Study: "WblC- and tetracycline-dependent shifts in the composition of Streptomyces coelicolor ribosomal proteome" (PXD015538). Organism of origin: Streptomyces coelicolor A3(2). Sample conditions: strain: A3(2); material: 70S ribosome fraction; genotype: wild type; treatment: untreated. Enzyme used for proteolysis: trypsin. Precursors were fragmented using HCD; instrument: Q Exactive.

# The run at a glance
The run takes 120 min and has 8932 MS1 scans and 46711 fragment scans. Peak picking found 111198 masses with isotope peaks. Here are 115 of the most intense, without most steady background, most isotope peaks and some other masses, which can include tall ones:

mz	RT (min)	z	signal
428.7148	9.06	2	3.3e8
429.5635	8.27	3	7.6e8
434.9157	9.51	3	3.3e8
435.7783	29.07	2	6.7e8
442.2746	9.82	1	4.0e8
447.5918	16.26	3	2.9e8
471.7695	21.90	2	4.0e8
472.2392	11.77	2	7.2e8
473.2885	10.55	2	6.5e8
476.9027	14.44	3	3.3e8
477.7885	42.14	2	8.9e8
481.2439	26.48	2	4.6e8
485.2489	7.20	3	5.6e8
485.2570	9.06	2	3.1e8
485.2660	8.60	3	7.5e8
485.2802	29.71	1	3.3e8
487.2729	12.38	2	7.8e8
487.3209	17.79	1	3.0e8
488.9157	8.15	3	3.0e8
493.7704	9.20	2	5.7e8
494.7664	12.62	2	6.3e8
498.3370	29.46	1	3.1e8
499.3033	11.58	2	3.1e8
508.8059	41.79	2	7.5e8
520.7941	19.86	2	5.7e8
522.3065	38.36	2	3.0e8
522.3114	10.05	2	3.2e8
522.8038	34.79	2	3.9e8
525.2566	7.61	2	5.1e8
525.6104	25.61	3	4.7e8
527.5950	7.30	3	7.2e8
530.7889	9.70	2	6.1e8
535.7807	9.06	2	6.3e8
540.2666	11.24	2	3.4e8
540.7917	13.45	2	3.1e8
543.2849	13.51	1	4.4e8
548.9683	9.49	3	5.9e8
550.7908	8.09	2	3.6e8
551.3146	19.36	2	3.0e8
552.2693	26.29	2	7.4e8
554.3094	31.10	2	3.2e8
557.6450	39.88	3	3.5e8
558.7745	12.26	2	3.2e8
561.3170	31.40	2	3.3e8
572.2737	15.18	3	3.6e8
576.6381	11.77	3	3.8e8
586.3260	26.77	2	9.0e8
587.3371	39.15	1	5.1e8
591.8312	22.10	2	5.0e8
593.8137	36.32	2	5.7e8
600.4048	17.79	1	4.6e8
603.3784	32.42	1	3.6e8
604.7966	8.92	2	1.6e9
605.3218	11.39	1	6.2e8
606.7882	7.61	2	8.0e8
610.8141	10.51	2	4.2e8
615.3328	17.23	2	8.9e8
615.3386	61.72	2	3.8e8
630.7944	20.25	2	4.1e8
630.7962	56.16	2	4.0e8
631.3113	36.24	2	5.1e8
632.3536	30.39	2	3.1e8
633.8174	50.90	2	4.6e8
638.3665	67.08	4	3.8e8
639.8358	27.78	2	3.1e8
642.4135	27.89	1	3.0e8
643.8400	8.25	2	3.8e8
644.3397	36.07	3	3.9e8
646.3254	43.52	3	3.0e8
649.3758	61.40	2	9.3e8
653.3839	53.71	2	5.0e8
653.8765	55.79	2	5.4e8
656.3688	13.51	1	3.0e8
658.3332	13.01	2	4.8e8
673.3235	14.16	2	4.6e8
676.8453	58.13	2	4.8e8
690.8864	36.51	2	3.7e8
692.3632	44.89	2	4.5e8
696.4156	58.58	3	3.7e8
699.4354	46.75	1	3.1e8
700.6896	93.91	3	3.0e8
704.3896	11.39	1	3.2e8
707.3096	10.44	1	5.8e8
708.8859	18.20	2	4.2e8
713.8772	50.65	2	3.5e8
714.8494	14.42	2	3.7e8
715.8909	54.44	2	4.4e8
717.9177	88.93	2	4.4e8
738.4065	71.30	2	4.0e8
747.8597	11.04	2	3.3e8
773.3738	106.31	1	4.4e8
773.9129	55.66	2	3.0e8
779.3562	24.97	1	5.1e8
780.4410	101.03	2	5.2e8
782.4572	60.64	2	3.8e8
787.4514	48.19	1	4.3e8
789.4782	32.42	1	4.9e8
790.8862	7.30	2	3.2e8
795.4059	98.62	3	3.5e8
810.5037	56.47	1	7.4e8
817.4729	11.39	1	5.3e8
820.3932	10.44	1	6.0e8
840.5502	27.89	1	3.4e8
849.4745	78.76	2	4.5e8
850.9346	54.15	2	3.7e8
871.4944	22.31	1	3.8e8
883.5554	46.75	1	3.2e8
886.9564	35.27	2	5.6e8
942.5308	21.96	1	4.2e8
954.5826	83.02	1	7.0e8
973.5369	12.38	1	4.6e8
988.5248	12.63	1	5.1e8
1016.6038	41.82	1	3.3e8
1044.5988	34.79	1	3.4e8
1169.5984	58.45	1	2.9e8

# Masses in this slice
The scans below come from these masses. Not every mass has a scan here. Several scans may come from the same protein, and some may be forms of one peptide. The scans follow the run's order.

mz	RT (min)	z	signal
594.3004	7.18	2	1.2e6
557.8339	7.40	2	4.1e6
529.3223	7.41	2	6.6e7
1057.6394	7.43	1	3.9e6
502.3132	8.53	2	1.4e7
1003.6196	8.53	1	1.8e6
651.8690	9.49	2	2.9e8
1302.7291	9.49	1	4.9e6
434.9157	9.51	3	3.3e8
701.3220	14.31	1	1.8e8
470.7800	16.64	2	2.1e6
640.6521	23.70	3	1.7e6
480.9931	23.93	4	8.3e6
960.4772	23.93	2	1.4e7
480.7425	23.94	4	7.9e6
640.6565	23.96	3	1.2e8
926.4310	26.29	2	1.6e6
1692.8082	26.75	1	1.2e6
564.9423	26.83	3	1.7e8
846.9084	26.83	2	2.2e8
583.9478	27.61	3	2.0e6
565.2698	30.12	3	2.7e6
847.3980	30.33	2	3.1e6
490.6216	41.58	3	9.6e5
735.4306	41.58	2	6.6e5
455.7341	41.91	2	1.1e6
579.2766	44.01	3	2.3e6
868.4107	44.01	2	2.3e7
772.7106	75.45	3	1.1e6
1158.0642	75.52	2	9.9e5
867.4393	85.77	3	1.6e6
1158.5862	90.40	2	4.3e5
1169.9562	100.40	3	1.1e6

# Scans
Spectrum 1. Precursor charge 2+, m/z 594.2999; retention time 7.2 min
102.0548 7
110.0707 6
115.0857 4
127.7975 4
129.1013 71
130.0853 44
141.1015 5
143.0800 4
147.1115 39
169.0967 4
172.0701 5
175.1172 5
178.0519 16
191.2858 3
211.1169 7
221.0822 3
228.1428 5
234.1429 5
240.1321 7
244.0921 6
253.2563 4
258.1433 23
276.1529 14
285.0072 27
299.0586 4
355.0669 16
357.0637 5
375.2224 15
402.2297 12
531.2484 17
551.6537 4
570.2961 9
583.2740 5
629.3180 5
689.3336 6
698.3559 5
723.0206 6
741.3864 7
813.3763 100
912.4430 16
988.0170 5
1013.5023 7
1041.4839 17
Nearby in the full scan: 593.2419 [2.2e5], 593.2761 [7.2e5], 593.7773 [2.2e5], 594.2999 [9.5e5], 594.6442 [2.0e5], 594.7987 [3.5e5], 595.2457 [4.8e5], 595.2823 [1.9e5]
Proposed sequence: AREAAAAGDVEK [99%]
Protein: Small ribosomal subunit protein bS20 (rpsT, Q9RDM3)
Ion assignments: y1 (147.1115) | y2 (276.1529) | y3 (375.2224) | y7 (689.3336) | b2 (228.1428) | b6 (570.2961) | b8 (698.3559) | b9 (813.3763) | b10 (912.4430) | b11 (1041.4839) | y1-H2O (129.1013) | y1-NH3 (130.0853) | y2-H2O (258.1433) | b2-NH3 (211.1169) | int(AA-CO) (115.0857) | int(AA) (143.0800) | int(AGD) (244.0921) | imm E (102.0548)

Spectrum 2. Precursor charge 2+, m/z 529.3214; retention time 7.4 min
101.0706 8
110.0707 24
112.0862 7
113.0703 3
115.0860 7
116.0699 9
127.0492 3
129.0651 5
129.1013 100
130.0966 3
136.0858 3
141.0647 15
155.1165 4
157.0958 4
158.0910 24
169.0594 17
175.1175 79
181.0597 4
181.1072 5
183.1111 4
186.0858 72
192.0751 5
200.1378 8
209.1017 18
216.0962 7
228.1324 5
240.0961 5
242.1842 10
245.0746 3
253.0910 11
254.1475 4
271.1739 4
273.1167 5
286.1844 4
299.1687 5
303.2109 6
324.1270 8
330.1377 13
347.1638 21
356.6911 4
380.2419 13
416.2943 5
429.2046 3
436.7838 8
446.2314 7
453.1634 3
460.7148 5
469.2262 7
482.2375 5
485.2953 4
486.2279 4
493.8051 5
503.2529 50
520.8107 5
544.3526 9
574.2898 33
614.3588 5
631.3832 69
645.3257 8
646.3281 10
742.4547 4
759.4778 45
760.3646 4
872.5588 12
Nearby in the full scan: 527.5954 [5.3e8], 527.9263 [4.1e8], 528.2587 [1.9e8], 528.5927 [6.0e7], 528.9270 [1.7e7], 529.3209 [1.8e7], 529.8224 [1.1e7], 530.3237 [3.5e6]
Proposed sequence: ANIKSQIKR [90%]
Protein: Small ribosomal subunit protein bS20 (rpsT, Q9RDM3)
Ion assignments: y1 (175.1175) | y2 (303.2109) | y3 (416.2943) | y4 (544.3526) | y5 (631.3832) | y6 (759.4778) | y6²⁺ (380.2419) | y7 (872.5588) | y7²⁺ (436.7838) | y8²⁺ (493.8051) | b2 (186.0858) | b3 (299.1687) | y2-NH3 (286.1844) | y5-NH3 (614.3588) | y6-NH3 (742.4547) | y8-NH3²⁺ (485.2953) | b2-NH3 (169.0594) | a2 (158.0910) | a3 (271.1739) | precursor-NH3²⁺ (520.8107) | int(NI-CO) (200.1378) | int(SQ) (216.0962) | int(NI) (228.1324) | int(IK) (242.1842) | imm Q (101.0706) | imm R-NH3 (112.0862)

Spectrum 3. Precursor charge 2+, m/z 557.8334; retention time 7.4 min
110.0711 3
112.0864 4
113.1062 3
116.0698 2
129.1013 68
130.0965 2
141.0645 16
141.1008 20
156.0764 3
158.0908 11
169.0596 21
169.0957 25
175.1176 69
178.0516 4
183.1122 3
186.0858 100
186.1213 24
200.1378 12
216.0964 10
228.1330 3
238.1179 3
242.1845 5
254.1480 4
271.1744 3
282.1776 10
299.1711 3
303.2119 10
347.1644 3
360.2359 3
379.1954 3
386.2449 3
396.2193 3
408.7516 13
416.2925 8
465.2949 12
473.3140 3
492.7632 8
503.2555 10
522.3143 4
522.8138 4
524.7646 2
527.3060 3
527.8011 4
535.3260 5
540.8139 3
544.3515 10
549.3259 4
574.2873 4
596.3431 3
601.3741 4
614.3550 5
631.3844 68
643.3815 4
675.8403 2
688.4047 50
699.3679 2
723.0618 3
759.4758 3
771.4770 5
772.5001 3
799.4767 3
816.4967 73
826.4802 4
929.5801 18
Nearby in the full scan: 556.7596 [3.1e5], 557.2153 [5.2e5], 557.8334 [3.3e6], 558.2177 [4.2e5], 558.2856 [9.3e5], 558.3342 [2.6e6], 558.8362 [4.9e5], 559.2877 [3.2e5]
Compared with scan 2, this peptide measures about 57.02 Da heavier. The peaks in common include that scan's b2, b3, y1, y2, y3, y4 and y5. Moved by the same mass, divided by the ion's charge: scan 2's y6 to 816.4967, y6²⁺ to 408.7516, y7 to 929.5801, y7²⁺ to 465.2949, y8²⁺ to 522.3143.
Proposed sequence: ANIK[+57.0215]SQIKR [75%] or anything else [25%]
Protein: Small ribosomal subunit protein bS20 (rpsT, Q9RDM3), if the peptide is right
Ion assignments: y1 (175.1176) | y2 (303.2119) | y3 (416.2925) | y4 (544.3515) | y5 (631.3844) | y6 (816.4967) | y6²⁺ (408.7516) | y7 (929.5801) | y7²⁺ (465.2949) | y8²⁺ (522.3143) | b2 (186.0858) | b3 (299.1711) | b6 (699.3679) | y5-NH3 (614.3550) | y6-NH3 (799.4767) | b2-NH3 (169.0596) | a2 (158.0908) | a3 (271.1744) | precursor-NH3²⁺ (549.3259) | int(NI-CO) (200.1378) | int(SQ) (216.0964) | int(NI) (228.1330) | int(IK) (242.1845) | imm R-NH3 (112.0864) | y8²⁺+i (522.8138)

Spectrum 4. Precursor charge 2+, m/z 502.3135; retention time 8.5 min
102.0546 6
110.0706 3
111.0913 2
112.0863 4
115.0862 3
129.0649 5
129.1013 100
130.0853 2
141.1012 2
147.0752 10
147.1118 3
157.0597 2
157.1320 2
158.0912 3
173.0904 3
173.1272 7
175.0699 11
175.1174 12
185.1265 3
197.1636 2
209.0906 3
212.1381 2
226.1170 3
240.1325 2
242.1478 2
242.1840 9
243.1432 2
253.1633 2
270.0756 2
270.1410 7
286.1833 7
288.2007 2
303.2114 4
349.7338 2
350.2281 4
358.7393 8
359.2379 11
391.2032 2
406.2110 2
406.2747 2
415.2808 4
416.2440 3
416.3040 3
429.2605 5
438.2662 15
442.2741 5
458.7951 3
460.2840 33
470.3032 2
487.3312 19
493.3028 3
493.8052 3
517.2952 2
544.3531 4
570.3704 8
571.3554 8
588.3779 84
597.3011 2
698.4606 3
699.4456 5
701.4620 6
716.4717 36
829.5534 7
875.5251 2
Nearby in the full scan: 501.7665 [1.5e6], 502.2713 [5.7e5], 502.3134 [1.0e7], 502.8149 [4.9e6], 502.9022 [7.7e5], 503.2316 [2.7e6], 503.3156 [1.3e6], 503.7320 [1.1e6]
Proposed sequence: SSLKTAIRK [99%]
Protein: Small ribosomal subunit protein bS20 (rpsT, Q9RDM3)
Ion assignments: y1 (147.1118) | y2 (303.2114) | y4 (487.3312) | y5 (588.3779) | y6 (716.4717) | y6²⁺ (358.7393) | y7 (829.5534) | y7²⁺ (415.2808) | y8²⁺ (458.7951) | b2 (175.0699) | b4 (416.2440) | b5 (517.2952) | b8²⁺ (429.2605) | y1-H2O (129.1013) | y1-NH3 (130.0853) | y2-NH3 (286.1833) | y4-NH3 (470.3032) | y5-H2O (570.3704) | y5-NH3 (571.3554) | y6-H2O (698.4606) | y6-NH3 (699.4456) | y6-H2O²⁺ (349.7338) | y6-NH3²⁺ (350.2281) | y7-H2O²⁺ (406.2747) | b2-H2O (157.0597) | b3-H2O (270.1410) | a2 (147.0752) | precursor-H2O²⁺ (493.3028) | int(AI-CO) (157.1320) | int(TA) (173.0904) | int(AI) (185.1265) | int(LK) (242.1840) | int(TAIR) (442.2741) | imm R-NH3 (112.0863) | precursor-H2O²⁺+i (493.8052)

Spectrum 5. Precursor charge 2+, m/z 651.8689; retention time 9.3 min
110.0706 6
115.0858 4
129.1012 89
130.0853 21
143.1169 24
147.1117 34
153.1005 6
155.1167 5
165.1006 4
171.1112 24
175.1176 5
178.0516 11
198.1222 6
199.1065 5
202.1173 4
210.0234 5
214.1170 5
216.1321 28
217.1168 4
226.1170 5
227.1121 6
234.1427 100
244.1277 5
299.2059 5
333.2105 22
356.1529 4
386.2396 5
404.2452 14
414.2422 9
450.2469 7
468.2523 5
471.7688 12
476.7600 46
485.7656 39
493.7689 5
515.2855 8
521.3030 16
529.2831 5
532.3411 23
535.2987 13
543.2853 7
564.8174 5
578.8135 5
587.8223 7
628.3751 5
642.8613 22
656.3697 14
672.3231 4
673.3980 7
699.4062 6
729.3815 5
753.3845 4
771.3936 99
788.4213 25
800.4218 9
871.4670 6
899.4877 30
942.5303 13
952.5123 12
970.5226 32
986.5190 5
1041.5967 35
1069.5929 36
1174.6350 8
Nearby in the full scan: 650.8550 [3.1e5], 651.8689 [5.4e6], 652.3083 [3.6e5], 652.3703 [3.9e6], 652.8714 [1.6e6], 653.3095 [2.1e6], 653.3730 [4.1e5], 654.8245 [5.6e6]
Proposed sequence: VASRELDKAVSK [99%]
Protein: Small ribosomal subunit protein bS20 (rpsT, Q9RDM3)
Ion assignments: y1 (147.1117) | y2 (234.1427) | y3 (333.2105) | y4 (404.2452) | y5 (532.3411) | b2 (171.1112) | b4 (414.2422) | b5 (543.2853) | b6 (656.3697) | b7 (771.3936) | b8 (899.4877) | b8²⁺ (450.2469) | b9 (970.5226) | b9²⁺ (485.7656) | b10 (1069.5929) | b10²⁺ (535.2987) | b11²⁺ (578.8135) | y1-H2O (129.1012) | y1-NH3 (130.0853) | y2-H2O (216.1321) | y2-NH3 (217.1168) | y4-H2O (386.2396) | b2-H2O (153.1005) | b7-H2O (753.3845) | b9-H2O (952.5123) | b9-H2O²⁺ (476.7600) | a2 (143.1169) | a5 (515.2855) | a6 (628.3751) | a9 (942.5303) | a10 (1041.5967) | precursor-H2O²⁺ (642.8613) | int(DK) (244.1277) | int(KAV) (299.2059)

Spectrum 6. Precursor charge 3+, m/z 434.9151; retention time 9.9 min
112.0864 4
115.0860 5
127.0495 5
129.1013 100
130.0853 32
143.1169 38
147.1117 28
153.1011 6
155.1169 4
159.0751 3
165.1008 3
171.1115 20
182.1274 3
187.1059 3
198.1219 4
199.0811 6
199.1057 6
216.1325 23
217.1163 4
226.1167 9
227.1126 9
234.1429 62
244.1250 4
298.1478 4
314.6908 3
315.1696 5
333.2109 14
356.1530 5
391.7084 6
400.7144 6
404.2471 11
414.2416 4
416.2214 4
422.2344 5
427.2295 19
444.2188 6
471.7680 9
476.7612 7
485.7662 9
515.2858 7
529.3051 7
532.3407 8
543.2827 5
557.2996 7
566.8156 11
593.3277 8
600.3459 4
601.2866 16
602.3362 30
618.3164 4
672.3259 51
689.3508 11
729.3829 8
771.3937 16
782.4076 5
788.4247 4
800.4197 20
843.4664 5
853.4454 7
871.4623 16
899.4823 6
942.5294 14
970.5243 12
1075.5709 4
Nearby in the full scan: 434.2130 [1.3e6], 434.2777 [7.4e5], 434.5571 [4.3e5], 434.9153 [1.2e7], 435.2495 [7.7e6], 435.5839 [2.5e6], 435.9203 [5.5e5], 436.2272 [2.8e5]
The same neutral mass as scan 5, at another charge. Recurring here: scan 5's b8, b9, b9²⁺, y1, y2, y3, y4 and y5.
Proposed sequence: VASRELDKAVSK [99%]
Protein: Small ribosomal subunit protein bS20 (rpsT, Q9RDM3)
Ion assignments: y1 (147.1117) | y2 (234.1429) | y3 (333.2109) | y4 (404.2471) | y5 (532.3407) | y10²⁺ (566.8156) | y11²⁺ (602.3362) | b2 (171.1115) | b4 (414.2416) | b5 (543.2827) | b7 (771.3937) | b8 (899.4823) | b9 (970.5243) | b9²⁺ (485.7662) | y1-H2O (129.1013) | y1-NH3 (130.0853) | y2-H2O (216.1325) | y2-NH3 (217.1163) | y11-H2O²⁺ (593.3277) | b2-H2O (153.1011) | b9-H2O²⁺ (476.7612) | a2 (143.1169) | a5 (515.2858) | a9 (942.5294) | int(AS) (159.0751) | int(VS) (187.1059) | int(DK) (244.1250) | int(ASRE) (444.2188) | imm R-NH3 (112.0864)

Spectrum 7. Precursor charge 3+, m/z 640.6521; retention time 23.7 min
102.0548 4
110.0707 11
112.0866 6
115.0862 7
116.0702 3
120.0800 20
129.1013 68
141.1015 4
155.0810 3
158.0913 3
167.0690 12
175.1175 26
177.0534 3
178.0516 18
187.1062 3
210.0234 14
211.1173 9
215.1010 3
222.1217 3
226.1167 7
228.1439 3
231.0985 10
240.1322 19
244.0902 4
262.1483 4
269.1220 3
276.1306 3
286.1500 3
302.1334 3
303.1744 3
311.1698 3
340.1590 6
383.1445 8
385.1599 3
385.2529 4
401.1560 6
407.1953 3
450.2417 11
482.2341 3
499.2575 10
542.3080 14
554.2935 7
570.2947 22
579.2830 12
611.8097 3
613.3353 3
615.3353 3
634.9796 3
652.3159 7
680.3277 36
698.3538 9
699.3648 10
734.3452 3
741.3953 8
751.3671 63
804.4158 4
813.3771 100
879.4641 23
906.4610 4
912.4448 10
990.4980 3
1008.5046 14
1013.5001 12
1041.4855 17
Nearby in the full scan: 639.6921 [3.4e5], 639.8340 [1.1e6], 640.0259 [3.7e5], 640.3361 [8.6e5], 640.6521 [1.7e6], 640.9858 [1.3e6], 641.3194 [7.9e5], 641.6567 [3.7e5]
Against scan 1, this peptide measures about 732.35 Da heavier. The peaks in common include scan 1's b2, b6, b8, b9, b10 and b11. Moved by the same mass: that scan's y1 to 879.4641 (y7 here), y2 to 1008.5046 (y8 here).
Proposed sequence: AREAAAAGDVEKATEFQR [99%]
Protein: Small ribosomal subunit protein bS20 (rpsT, Q9RDM3)
Ion assignments: y1 (175.1175) | y2 (303.1744) | y3 (450.2417) | y4 (579.2830) | y5 (680.3277) | y6 (751.3671) | y7 (879.4641) | y8 (1008.5046) | y9²⁺ (554.2935) | b2 (228.1439) | b5 (499.2575) | b6 (570.2947) | b8 (698.3538) | b9 (813.3771) | b9²⁺ (407.1953) | b10 (912.4448) | b11 (1041.4855) | y1-NH3 (158.0913) | y2-NH3 (286.1500) | y6-NH3 (734.3452) | y8-H2O (990.4980) | b2-NH3 (211.1173) | b3-NH3 (340.1590) | b5-NH3 (482.2341) | precursor-NH3³⁺ (634.9796) | int(DV-CO) (187.1062) | int(DV) (215.1010) | int(AGD) (244.0902) | int(FQ) (276.1306) | int(ATE) (302.1334) | imm E (102.0548) | imm R-NH3 (112.0866) | imm F (120.0800)

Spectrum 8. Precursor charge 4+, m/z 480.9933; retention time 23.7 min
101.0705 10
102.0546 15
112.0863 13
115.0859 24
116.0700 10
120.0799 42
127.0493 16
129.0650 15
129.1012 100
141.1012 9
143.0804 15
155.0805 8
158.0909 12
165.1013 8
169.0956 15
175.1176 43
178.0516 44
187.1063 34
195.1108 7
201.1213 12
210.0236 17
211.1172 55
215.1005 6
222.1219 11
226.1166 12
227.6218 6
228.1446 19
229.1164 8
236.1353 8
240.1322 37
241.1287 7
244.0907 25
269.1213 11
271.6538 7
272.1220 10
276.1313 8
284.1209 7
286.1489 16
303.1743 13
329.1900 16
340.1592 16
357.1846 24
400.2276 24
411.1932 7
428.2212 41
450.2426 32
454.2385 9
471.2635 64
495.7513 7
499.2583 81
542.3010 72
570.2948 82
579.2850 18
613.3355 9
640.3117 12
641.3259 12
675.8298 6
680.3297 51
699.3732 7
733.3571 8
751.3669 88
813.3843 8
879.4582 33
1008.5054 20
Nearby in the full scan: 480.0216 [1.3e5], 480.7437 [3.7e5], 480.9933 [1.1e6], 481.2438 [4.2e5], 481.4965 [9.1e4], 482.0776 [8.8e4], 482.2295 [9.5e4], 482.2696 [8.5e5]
Proposed sequence: AREAAAAGDVEKATEFQR as its M+1 isotope [99%]
Protein: Small ribosomal subunit protein bS20 (rpsT, Q9RDM3)
Ion assignments: y1 (175.1176) | y2 (303.1743) | y3 (450.2426) | y4 (579.2850) | y5 (680.3297) | y6 (751.3669) | y7 (879.4582) | y8 (1008.5054) | y11²⁺ (640.3117) | y12²⁺ (675.8298) | b2 (228.1446) | b3 (357.1846) | b4 (428.2212) | b5 (499.2583) | b6 (570.2948) | b7 (641.3259) | b9 (813.3843) | y1-NH3 (158.0909) | y2-NH3 (286.1489) | y6-H2O (733.3571) | y8-H2O²⁺ (495.7513) | b2-NH3 (211.1172) | b3-NH3 (340.1592) | b4-NH3 (411.1932) | b5-H2O²⁺ (241.1287) | a3 (329.1900) | a4 (400.2276) | a5 (471.2635) | a6 (542.3010) | a7 (613.3355) | int(AA-CO) (115.0859) | int(AG) (129.0650) | int(AA) (143.0804) | int(DV-CO) (187.1063) | int(VE-CO) (201.1213) | int(DV) (215.1005) | int(VE) (229.1164) | int(AGD) (244.0907) | int(EAA) (272.1220) | int(FQ) (276.1313) | imm Q (101.0705) | imm E (102.0546) | imm R-NH3 (112.0863) | imm F (120.0799)

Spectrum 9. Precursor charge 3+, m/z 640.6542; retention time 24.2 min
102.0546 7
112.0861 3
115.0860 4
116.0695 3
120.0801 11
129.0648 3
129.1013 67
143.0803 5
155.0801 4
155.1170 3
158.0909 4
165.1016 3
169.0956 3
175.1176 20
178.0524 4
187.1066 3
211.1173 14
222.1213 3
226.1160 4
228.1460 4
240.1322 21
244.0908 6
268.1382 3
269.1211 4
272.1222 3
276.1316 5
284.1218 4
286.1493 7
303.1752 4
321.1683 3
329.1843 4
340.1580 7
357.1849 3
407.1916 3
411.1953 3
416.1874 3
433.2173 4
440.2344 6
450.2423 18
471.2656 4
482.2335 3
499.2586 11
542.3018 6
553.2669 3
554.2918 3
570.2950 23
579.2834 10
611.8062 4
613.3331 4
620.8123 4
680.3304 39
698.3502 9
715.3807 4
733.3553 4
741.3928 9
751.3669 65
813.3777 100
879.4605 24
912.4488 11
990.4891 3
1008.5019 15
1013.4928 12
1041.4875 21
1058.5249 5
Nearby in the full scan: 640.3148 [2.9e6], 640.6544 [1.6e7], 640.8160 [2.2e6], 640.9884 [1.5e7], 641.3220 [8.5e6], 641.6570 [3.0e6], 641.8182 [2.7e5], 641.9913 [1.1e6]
Same precursor as scan 7. Shared peaks include that scan's y2, y3, y4, y5, y6, y7, y8 and y9²⁺.
Proposed sequence: AREAAAAGDVEKATEFQR [99%]
Protein: Small ribosomal subunit protein bS20 (rpsT, Q9RDM3)
Ion assignments: y1 (175.1176) | y2 (303.1752) | y3 (450.2423) | y4 (579.2834) | y5 (680.3304) | y6 (751.3669) | y7 (879.4605) | y7²⁺ (440.2344) | y8 (1008.5019) | y9²⁺ (554.2918) | y10²⁺ (611.8062) | b2 (228.1460) | b3 (357.1849) | b5 (499.2586) | b6 (570.2950) | b7²⁺ (321.1683) | b8 (698.3502) | b9 (813.3777) | b9²⁺ (407.1916) | b10 (912.4488) | b11 (1041.4875) | b13²⁺ (620.8123) | y1-NH3 (158.0909) | y2-NH3 (286.1493) | y3-NH3 (433.2173) | y6-H2O (733.3553) | y8-H2O (990.4891) | b2-NH3 (211.1173) | b3-NH3 (340.1580) | b4-NH3 (411.1953) | b5-NH3 (482.2335) | b6-NH3 (553.2669) | a5 (471.2656) | a6 (542.3018) | a11 (1013.4928) | int(AA-CO) (115.0860) | int(AG) (129.0648) | int(AA) (143.0803) | int(AGD) (244.0908) | int(EAA) (272.1222) | int(FQ) (276.1316) | imm E (102.0546) | imm R-NH3 (112.0861) | imm F (120.0801)

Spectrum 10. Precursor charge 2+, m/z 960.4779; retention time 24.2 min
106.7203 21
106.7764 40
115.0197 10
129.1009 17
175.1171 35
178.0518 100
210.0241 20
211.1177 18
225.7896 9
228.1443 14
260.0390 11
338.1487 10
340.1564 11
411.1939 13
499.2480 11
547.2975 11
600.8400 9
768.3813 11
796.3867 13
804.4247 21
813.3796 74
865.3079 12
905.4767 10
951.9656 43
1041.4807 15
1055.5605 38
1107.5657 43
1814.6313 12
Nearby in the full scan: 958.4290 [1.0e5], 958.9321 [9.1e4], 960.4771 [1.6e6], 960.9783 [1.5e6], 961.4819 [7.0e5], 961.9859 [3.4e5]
Same neutral mass as scan 9, at another charge and at about the same time. Shared peaks include scan 9's b2, b5, b9, b11 and y1.
Proposed sequence: AREAAAAGDVEKATEFQR [60%] or anything else [40%]
Protein: Small ribosomal subunit protein bS20 (rpsT, Q9RDM3), if the peptide is right
Ion assignments: y1 (175.1171) | y9 (1107.5657) | b2 (228.1443) | b5 (499.2480) | b9 (813.3796) | b11 (1041.4807) | b2-NH3 (211.1177) | b3-NH3 (340.1564) | b4-NH3 (411.1939) | precursor-NH3²⁺ (951.9656)

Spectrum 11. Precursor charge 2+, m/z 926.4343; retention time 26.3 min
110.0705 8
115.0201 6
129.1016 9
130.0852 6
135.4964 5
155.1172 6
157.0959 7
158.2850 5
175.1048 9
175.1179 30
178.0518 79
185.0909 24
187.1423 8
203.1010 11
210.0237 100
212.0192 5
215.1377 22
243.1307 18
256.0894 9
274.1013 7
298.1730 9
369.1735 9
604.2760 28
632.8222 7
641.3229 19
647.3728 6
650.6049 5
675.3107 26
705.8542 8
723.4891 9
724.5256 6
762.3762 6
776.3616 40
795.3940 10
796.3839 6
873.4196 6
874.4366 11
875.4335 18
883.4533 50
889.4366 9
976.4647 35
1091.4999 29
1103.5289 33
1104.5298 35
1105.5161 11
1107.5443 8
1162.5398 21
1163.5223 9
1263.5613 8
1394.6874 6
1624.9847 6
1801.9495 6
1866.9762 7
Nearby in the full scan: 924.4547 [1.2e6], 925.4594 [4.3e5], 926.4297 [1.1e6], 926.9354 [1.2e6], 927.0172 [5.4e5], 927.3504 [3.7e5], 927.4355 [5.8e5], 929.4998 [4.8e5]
Proposed sequence: TTLGDTTADSLTANNNSR [99%]
Protein: UPF0182 protein SCO5204 (SCO5204, Q9FCI4)
Ion assignments: y1 (175.1179) | y5 (604.2760) | y6 (675.3107) | y7 (776.3616) | y8 (889.4366) | y9 (976.4647) | y10 (1091.4999) | y11 (1162.5398) | b2 (203.1010) | b2-H2O (185.0909) | b3-H2O (298.1730) | a2 (175.1048) | int(GDT-H2O) (256.0894) | int(GDT) (274.1013)

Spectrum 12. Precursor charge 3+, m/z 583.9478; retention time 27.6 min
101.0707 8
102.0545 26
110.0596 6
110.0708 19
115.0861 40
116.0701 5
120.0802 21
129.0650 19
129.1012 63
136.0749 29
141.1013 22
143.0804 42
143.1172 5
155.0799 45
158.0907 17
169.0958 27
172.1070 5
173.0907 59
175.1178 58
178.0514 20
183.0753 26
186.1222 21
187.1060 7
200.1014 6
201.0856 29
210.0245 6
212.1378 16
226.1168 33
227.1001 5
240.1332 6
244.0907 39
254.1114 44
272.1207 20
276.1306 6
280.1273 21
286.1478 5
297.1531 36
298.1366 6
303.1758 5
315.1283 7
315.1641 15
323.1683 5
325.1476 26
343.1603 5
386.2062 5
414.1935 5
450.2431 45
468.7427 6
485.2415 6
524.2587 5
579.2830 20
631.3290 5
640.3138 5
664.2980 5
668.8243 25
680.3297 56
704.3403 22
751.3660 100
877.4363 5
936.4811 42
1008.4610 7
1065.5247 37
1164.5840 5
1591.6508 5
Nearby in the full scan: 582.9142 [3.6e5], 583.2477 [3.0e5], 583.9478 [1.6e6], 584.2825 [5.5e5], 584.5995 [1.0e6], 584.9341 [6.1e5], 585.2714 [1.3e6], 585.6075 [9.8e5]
Compared with scan 7, this peptide measures about 170.11 Da lighter. Shared peaks include scan 7's y1, y2, y3, y4, y5 and y6.
Proposed sequence: EAAAAGDVEK[+57.0215]ATEFQR [90%]
Protein: Small ribosomal subunit protein bS20 (rpsT, Q9RDM3)
Ion assignments: y1 (175.1178) | y2 (303.1758) | y3 (450.2431) | y4 (579.2830) | y5 (680.3297) | y6 (751.3660) | y7 (936.4811) | y7²⁺ (468.7427) | y8 (1065.5247) | y9 (1164.5840) | y10²⁺ (640.3138) | y11²⁺ (668.8243) | y12²⁺ (704.3403) | b2 (201.0856) | b3 (272.1207) | b4 (343.1603) | b5 (414.1935) | y1-NH3 (158.0907) | y2-NH3 (286.1478) | y8-H2O²⁺ (524.2587) | b2-H2O (183.0753) | b3-H2O (254.1114) | b4-H2O (325.1476) | a1 (102.0545) | a2 (173.0907) | a4 (315.1641) | int(AA-CO) (115.0861) | int(AG) (129.0650) | int(AA) (143.0804) | int(AAG) (200.1014) | int(AGD) (244.0907) | int(FQ) (276.1306) | int(AAGD) (315.1283) | imm Q (101.0707) | imm F (120.0802)

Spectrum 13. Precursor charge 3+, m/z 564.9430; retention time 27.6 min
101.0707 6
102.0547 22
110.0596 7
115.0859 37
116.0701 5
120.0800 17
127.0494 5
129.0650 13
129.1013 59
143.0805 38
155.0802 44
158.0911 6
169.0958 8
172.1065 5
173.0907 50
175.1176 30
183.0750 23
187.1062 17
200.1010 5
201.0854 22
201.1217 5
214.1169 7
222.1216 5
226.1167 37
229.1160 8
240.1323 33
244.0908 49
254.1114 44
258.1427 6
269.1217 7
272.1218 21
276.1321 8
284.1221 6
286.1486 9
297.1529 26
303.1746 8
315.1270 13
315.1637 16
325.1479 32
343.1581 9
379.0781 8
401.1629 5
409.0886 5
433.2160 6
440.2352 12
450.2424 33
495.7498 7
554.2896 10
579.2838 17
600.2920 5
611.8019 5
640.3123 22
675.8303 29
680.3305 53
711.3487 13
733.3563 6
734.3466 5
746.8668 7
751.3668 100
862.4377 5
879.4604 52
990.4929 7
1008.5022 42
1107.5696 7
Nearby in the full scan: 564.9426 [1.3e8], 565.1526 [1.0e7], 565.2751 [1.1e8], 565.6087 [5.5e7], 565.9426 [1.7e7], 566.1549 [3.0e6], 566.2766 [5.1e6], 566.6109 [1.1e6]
Against scan 12, this peptide measures about 57.01 Da lighter. Shared peaks include that scan's b3, b4, y1, y2, y3, y4, y5 and y6. Moved by the same mass, divided by the ion's charge: scan 12's y7 to 879.4604, y7²⁺ to 440.2352, y8 to 1008.5022, y9 to 1107.5696, y10²⁺ to 611.8019.
Proposed sequence: EAAAAGDVEKATEFQR [99%]
Protein: Small ribosomal subunit protein bS20 (rpsT, Q9RDM3)
Ion assignments: y1 (175.1176) | y2 (303.1746) | y3 (450.2424) | y4 (579.2838) | y5 (680.3305) | y6 (751.3668) | y7 (879.4604) | y7²⁺ (440.2352) | y8 (1008.5022) | y9 (1107.5696) | y9²⁺ (554.2896) | y10²⁺ (611.8019) | y11²⁺ (640.3123) | y12²⁺ (675.8303) | y13²⁺ (711.3487) | y14²⁺ (746.8668) | b2 (201.0854) | b3 (272.1218) | b4 (343.1581) | y1-NH3 (158.0911) | y2-NH3 (286.1486) | y3-NH3 (433.2160) | y6-H2O (733.3563) | y6-NH3 (734.3466) | y7-NH3 (862.4377) | y8-H2O (990.4929) | y8-H2O²⁺ (495.7498) | b2-H2O (183.0750) | b3-H2O (254.1114) | b4-H2O (325.1479) | a1 (102.0547) | a2 (173.0907) | a4 (315.1637) | int(AA-CO) (115.0859) | int(AG) (129.0650) | int(AA) (143.0805) | int(AAG) (200.1010) | int(VE-CO) (201.1217) | int(AAA) (214.1169) | int(VE) (229.1160) | int(EK-H2O) (240.1323) | int(AGD) (244.0908) | int(EK) (258.1427) | int(FQ) (276.1321) | int(AAGD) (315.1270) | int(GDVE) (401.1629) | imm Q (101.0707) | imm F (120.0800)

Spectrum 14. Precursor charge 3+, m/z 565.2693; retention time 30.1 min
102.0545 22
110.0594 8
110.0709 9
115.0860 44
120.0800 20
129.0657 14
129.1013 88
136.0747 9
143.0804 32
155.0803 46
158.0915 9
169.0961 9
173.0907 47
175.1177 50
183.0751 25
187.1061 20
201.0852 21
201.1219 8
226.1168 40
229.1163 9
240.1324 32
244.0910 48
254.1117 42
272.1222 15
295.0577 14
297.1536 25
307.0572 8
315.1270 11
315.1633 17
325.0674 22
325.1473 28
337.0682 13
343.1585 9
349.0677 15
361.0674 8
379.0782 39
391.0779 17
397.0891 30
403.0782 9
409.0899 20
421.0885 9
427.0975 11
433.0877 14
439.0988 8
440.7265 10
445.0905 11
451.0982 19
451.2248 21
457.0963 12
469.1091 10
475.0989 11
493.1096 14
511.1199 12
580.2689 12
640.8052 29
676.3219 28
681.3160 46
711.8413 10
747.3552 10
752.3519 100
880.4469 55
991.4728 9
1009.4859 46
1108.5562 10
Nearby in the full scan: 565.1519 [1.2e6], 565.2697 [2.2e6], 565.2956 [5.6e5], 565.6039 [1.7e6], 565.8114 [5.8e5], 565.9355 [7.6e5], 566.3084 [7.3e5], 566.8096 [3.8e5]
Compared with scan 13, this peptide measures about 0.98 Da heavier. Recurring here: that scan's b2, b3, b4 and y1. Shifted by that mass: scan 13's y3 to 451.2248, y4 to 580.2689, y5 to 681.3160, y6 to 752.3519, y7 to 880.4469.
Proposed sequence: EAAAAGDVEKATEFQ[+0.9840]R [98%]
Protein: Small ribosomal subunit protein bS20 (rpsT, Q9RDM3)
Ion assignments: y1 (175.1177) | y3 (451.2248) | y3²⁺ (226.1168) | y4 (580.2689) | y5 (681.3160) | y6 (752.3519) | y7 (880.4469) | y7²⁺ (440.7265) | y8 (1009.4859) | y9 (1108.5562) | y11²⁺ (640.8052) | y12²⁺ (676.3219) | y13²⁺ (711.8413) | y14²⁺ (747.3552) | b2 (201.0852) | b3 (272.1222) | b4 (343.1585) | y1-NH3 (158.0915) | y8-H2O (991.4728) | b2-H2O (183.0751) | b3-H2O (254.1117) | b4-H2O (325.1473) | a1 (102.0545) | a2 (173.0907) | a4 (315.1633) | int(AA-CO) (115.0860) | int(AG) (129.0657) | int(AA) (143.0804) | int(VE-CO) (201.1219) | int(VE) (229.1163) | int(AGD) (244.0910) | int(AAGD) (315.1270) | imm F (120.0800)

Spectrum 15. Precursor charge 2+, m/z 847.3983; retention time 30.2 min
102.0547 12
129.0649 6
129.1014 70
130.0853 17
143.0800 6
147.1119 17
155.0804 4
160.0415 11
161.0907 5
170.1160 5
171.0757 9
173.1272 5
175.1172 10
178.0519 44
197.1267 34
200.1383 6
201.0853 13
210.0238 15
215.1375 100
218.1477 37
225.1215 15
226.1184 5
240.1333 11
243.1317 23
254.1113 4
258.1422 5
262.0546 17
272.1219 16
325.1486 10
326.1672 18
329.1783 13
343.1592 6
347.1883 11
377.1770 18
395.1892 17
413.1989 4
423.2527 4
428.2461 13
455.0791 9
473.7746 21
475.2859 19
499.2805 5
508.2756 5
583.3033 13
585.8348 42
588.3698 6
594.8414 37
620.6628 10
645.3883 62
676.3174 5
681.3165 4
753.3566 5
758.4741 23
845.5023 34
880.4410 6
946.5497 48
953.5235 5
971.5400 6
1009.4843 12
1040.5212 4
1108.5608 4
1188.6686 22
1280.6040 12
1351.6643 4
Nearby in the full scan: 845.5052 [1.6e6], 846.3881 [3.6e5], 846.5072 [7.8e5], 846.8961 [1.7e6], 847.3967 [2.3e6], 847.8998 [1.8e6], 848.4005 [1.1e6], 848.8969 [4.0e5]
Same neutral mass as scan 14, at another charge and at about the same time. Recurring here: that scan's b3, b4, y1, y5, y7, y8, y9 and y12²⁺.
Proposed sequence: EAAAAGDVEKATEFQ[+0.9840]R [85%] or anything else [15%]
Protein: Small ribosomal subunit protein bS20 (rpsT, Q9RDM3)
Ion assignments: y1 (175.1172) | y5 (681.3165) | y7 (880.4410) | y8 (1009.4843) | y9 (1108.5608) | y11 (1280.6040) | y12²⁺ (676.3174) | b2 (201.0853) | b3 (272.1219) | b4 (343.1592) | b3-H2O (254.1113) | b4-H2O (325.1486) | a1 (102.0547)

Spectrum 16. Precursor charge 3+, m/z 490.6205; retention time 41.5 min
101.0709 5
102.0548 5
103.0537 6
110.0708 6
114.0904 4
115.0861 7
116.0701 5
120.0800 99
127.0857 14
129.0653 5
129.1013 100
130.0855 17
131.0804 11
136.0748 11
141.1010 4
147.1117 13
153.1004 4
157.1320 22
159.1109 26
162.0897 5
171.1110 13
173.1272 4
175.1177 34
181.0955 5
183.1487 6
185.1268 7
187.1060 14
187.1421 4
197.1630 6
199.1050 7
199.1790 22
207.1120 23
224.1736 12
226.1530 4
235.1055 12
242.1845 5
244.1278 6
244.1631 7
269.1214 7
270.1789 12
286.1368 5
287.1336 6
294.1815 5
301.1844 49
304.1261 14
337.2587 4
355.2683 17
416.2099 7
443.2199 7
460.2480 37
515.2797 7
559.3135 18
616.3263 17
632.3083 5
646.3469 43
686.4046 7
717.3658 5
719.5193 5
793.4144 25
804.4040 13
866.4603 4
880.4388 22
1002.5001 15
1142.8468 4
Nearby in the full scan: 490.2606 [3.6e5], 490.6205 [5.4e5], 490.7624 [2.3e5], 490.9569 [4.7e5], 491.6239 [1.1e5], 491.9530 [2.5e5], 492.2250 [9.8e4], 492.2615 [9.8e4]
Proposed sequence: ILKLPTSTTVDGPK [98%]
Protein: UPF0182 protein SCO5204 (SCO5204, Q9FCI4)
Ion assignments: y1 (147.1117) | y2 (244.1631) | y3 (301.1844) | y4 (416.2099) | y5 (515.2797) | y6 (616.3263) | y7 (717.3658) | y8 (804.4040) | y10 (1002.5001) | b3 (355.2683) | y1-H2O (129.1013) | y1-NH3 (130.0855) | y2-H2O (226.1530) | b3-H2O (337.2587) | a2 (199.1790) | int(PTS) (286.1368)

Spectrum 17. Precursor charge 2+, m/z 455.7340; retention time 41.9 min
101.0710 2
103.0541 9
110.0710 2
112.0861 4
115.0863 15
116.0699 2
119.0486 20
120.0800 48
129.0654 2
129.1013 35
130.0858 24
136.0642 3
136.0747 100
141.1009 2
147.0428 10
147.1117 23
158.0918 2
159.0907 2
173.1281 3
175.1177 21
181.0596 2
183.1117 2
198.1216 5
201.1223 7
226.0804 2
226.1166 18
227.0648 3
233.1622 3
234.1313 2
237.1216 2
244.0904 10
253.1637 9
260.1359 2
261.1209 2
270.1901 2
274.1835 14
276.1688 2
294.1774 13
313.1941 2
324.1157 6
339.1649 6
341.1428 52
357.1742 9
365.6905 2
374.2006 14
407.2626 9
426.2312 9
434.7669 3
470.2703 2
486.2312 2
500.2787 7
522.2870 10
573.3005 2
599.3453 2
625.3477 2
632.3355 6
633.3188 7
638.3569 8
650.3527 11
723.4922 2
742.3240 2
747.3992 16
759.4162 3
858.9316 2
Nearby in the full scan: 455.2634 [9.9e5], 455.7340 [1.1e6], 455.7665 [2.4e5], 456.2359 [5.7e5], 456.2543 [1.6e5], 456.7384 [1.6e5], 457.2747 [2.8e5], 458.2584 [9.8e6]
Proposed sequence: YPQDLFK [99%]
Protein: UPF0182 protein SCO5204 (SCO5204, Q9FCI4)
Ion assignments: y1 (147.1117) | y2 (294.1774) | y3 (407.2626) | y4 (522.2870) | y5 (650.3527) | y6 (747.3992) | y6²⁺ (374.2006) | b2 (261.1209) | y1-H2O (129.1013) | y1-NH3 (130.0858) | y2-H2O (276.1688) | y5-H2O (632.3355) | y5-NH3 (633.3188) | y6-NH3²⁺ (365.6905) | int(PQ-CO) (198.1216) | int(PQ) (226.1166) | int(QD) (244.0904) | int(PQD) (341.1428) | int(QDL) (357.1742) | imm Q (101.0710) | imm F (120.0800) | imm Y (136.0747)

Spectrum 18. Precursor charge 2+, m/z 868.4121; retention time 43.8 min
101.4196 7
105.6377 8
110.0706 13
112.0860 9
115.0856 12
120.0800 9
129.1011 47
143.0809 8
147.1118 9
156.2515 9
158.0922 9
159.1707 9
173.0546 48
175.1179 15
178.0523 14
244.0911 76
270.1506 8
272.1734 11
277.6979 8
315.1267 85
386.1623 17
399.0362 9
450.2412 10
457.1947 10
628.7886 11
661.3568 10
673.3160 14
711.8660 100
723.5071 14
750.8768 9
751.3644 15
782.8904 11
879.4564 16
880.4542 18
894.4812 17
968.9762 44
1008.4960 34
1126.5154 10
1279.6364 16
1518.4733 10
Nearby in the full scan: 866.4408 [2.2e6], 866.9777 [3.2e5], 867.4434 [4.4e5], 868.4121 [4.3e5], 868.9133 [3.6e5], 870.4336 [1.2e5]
Relative to scan 12, the neutral mass is about 14.01 Da lighter. The peaks in common include scan 12's y1, y3 and y6.
Proposed sequence: [+43.0058]-EAAAAGDVEKATEFQR [90%]
Protein: Small ribosomal subunit protein bS20 (rpsT, Q9RDM3)
Ion assignments: y1 (175.1179) | y3 (450.2412) | y6 (751.3644) | y7 (879.4564) | y8 (1008.4960) | y11 (1279.6364) | b1 (173.0546) | b2 (244.0911) | b3 (315.1267) | b4 (386.1623) | b5 (457.1947) | y1-NH3 (158.0922) | int(AA-CO) (115.0856) | int(AA) (143.0809) | imm R-NH3 (112.0860) | imm F (120.0800) | y7+i (880.4542)

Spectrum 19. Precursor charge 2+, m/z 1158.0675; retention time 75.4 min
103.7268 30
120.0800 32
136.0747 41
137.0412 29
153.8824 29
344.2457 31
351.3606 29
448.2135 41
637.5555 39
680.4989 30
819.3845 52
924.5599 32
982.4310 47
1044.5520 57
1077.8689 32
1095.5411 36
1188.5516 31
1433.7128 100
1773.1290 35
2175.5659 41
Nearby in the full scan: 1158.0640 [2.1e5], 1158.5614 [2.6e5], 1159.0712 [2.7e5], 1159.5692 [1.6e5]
Proposed sequence: AAYAAAFSEPQILYSGAIGDGSR [60%] or anything else [40%]
Protein: UPF0182 protein SCO5204 (SCO5204, Q9FCI4), if the peptide is right
Ion assignments: y9 (819.3845) | y11 (1095.5411) | y14 (1433.7128) | b5 (448.2135) | imm F (120.0800) | imm Y (136.0747)

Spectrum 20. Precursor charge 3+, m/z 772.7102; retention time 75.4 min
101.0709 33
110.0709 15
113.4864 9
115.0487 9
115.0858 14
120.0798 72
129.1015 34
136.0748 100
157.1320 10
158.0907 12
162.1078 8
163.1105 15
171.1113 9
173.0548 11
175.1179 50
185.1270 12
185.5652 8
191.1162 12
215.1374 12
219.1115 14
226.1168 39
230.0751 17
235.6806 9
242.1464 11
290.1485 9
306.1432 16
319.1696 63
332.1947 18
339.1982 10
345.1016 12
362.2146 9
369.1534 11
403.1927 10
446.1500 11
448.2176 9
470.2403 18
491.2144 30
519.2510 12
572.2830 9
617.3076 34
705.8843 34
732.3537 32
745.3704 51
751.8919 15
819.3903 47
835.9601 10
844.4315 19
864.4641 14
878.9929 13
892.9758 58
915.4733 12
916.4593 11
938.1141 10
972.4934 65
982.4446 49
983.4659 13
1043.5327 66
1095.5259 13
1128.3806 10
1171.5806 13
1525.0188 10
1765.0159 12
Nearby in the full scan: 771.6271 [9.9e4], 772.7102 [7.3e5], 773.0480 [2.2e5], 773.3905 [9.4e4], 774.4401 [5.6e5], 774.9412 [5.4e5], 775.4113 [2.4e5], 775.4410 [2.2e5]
Proposed sequence: AAYAAAFSEPQILYSGAIGDGSR as its M+1 isotope [90%]
Protein: UPF0182 protein SCO5204 (SCO5204, Q9FCI4)
Ion assignments: y1 (175.1179) | y3 (319.1696) | y5 (491.2144) | y8 (732.3537) | y9 (819.3903) | y10 (982.4446) | y11 (1095.5259) | b3 (306.1432) | b5 (448.2176) | b6 (519.2510) | y1-NH3 (158.0907) | a2 (115.0858) | int(GDG) (230.0751) | int(GAI) (242.1464) | int(AAF) (290.1485) | int(PQI) (339.1982) | imm Q (101.0709) | imm F (120.0798) | imm Y (136.0748)

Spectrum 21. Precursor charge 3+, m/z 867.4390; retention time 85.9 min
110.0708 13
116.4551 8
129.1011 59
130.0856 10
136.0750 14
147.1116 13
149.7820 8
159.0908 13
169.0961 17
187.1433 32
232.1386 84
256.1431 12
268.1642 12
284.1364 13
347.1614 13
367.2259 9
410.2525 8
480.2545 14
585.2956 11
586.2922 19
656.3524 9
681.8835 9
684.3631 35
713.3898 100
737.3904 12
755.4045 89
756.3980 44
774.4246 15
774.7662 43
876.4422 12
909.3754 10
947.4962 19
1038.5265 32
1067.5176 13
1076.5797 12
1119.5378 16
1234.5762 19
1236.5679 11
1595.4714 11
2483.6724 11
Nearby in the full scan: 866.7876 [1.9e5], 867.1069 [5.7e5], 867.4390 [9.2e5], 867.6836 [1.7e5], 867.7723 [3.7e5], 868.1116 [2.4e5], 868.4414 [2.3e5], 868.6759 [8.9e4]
Proposed sequence: ERVEAVAPWLTIDGDAYPAVVDGR as its M+1 isotope [90%]
Protein: UPF0182 protein SCO5204 (SCO5204, Q9FCI4)
Ion assignments: y2 (232.1386) | y3 (347.1614) | y7 (713.3898) | y8 (876.4422) | y9 (947.4962) | y11 (1119.5378) | y12 (1234.5762) | b5 (585.2956) | b6 (684.3631) | b7 (755.4045) | b9 (1038.5265) | b7-H2O (737.3904) | int(AP) (169.0961) | int(PW-CO) (256.1431) | int(VAP) (268.1642) | int(PW) (284.1364) | imm Y (136.0750) | imm W (159.0908)

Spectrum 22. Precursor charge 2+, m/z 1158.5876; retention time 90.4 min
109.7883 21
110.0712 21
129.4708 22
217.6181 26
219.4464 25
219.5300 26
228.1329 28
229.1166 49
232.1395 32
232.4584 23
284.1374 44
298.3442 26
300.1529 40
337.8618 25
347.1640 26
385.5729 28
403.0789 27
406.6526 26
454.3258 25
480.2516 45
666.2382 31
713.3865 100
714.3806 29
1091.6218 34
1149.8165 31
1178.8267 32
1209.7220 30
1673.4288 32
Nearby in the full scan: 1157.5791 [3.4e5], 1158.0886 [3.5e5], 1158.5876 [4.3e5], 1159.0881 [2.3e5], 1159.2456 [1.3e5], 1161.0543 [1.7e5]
Proposed sequence: VEAVAPWLTIDGDAYPAVVDGR as its M+2 isotope [60%] or anything else [40%]
Protein: UPF0182 protein SCO5204 (SCO5204, Q9FCI4), if the peptide is right
Ion assignments: y2 (232.1395) | y3 (347.1640) | y7 (713.3865) | b2 (229.1166) | b3 (300.1529)

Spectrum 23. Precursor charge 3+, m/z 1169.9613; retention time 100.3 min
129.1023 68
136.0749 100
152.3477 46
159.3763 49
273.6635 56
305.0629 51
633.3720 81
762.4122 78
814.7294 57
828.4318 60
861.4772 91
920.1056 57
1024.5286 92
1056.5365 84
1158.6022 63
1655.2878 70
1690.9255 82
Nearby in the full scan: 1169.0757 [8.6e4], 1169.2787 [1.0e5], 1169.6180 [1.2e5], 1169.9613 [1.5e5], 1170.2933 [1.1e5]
Proposed sequence: LLRGGDSEVEYGNLLTVPLDGGLLYVEPVYVR as its M+2 isotope [55%] or anything else [45%]
Protein: UPF0182 protein SCO5204 (SCO5204, Q9FCI4), if the peptide is right
Ion assignments: y5 (633.3720) | y6 (762.4122) | y7 (861.4772) | y8 (1024.5286) | b8 (828.4318) | b10 (1056.5365) | imm Y (136.0749)

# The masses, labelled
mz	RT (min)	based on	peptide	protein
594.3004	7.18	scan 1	AREAAAAGDVEK	rpsT
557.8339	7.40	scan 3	ANIK[+57.0215]SQIKR (uncertain)	rpsT, if the peptide is right
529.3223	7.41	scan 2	ANIKSQIKR	rpsT
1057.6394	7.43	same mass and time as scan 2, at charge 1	ANIKSQIKR	rpsT
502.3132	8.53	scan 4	SSLKTAIRK	rpsT
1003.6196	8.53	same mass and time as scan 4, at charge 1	SSLKTAIRK	rpsT
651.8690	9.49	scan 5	VASRELDKAVSK	rpsT
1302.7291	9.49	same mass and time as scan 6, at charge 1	VASRELDKAVSK	rpsT
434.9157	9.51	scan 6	VASRELDKAVSK	rpsT
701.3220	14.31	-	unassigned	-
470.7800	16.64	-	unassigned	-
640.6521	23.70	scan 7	AREAAAAGDVEKATEFQR	rpsT
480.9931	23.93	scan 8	AREAAAAGDVEKATEFQR as its M+1 isotope	rpsT
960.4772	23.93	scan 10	AREAAAAGDVEKATEFQR (uncertain)	rpsT, if the peptide is right
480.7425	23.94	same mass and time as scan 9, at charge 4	AREAAAAGDVEKATEFQR	rpsT
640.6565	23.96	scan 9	AREAAAAGDVEKATEFQR	rpsT
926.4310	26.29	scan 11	TTLGDTTADSLTANNNSR	SCO5204
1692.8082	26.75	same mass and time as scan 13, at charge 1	EAAAAGDVEKATEFQR	rpsT
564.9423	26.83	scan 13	EAAAAGDVEKATEFQR	rpsT
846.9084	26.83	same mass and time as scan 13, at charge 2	EAAAAGDVEKATEFQR	rpsT
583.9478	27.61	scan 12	EAAAAGDVEK[+57.0215]ATEFQR	rpsT
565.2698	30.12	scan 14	EAAAAGDVEKATEFQ[+0.9840]R	rpsT
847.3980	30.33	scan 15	EAAAAGDVEKATEFQ[+0.9840]R	rpsT
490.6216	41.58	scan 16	ILKLPTSTTVDGPK	SCO5204
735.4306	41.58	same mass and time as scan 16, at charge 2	ILKLPTSTTVDGPK	SCO5204
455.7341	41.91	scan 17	YPQDLFK	SCO5204
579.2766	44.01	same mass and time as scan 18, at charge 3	[+43.0058]-EAAAAGDVEKATEFQR	rpsT
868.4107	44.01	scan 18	[+43.0058]-EAAAAGDVEKATEFQR	rpsT
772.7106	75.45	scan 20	AAYAAAFSEPQILYSGAIGDGSR as its M+1 isotope	SCO5204
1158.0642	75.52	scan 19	AAYAAAFSEPQILYSGAIGDGSR (uncertain)	SCO5204, if the peptide is right
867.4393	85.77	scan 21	ERVEAVAPWLTIDGDAYPAVVDGR as its M+1 isotope	SCO5204
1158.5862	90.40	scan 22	VEAVAPWLTIDGDAYPAVVDGR as its M+2 isotope (uncertain)	SCO5204, if the peptide is right
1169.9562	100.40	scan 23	LLRGGDSEVEYGNLLTVPLDGGLLYVEPVYVR as its M+2 isotope (uncertain)	SCO5204, if the peptide is right

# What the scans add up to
- Scans 1, 2, 4, 5, 6, 7, 8, 9, 12, 13, 14, 15 and 18: 6 peptides of Small ribosomal subunit protein bS20 (rpsT, Q9RDM3). These scans cover residues 2-10 and 26-64 of its 88 residues. Scans 3 and 10 may belong here too.
- Scans 11, 16, 17, 20 and 21: 5 peptides of UPF0182 protein SCO5204 (SCO5204, Q9FCI4). These scans cover residues 531-553, 562-585, 605-622, 688-694 and 783-796 of its 1000 residues. Scans 19, 22 and 23 may belong here too.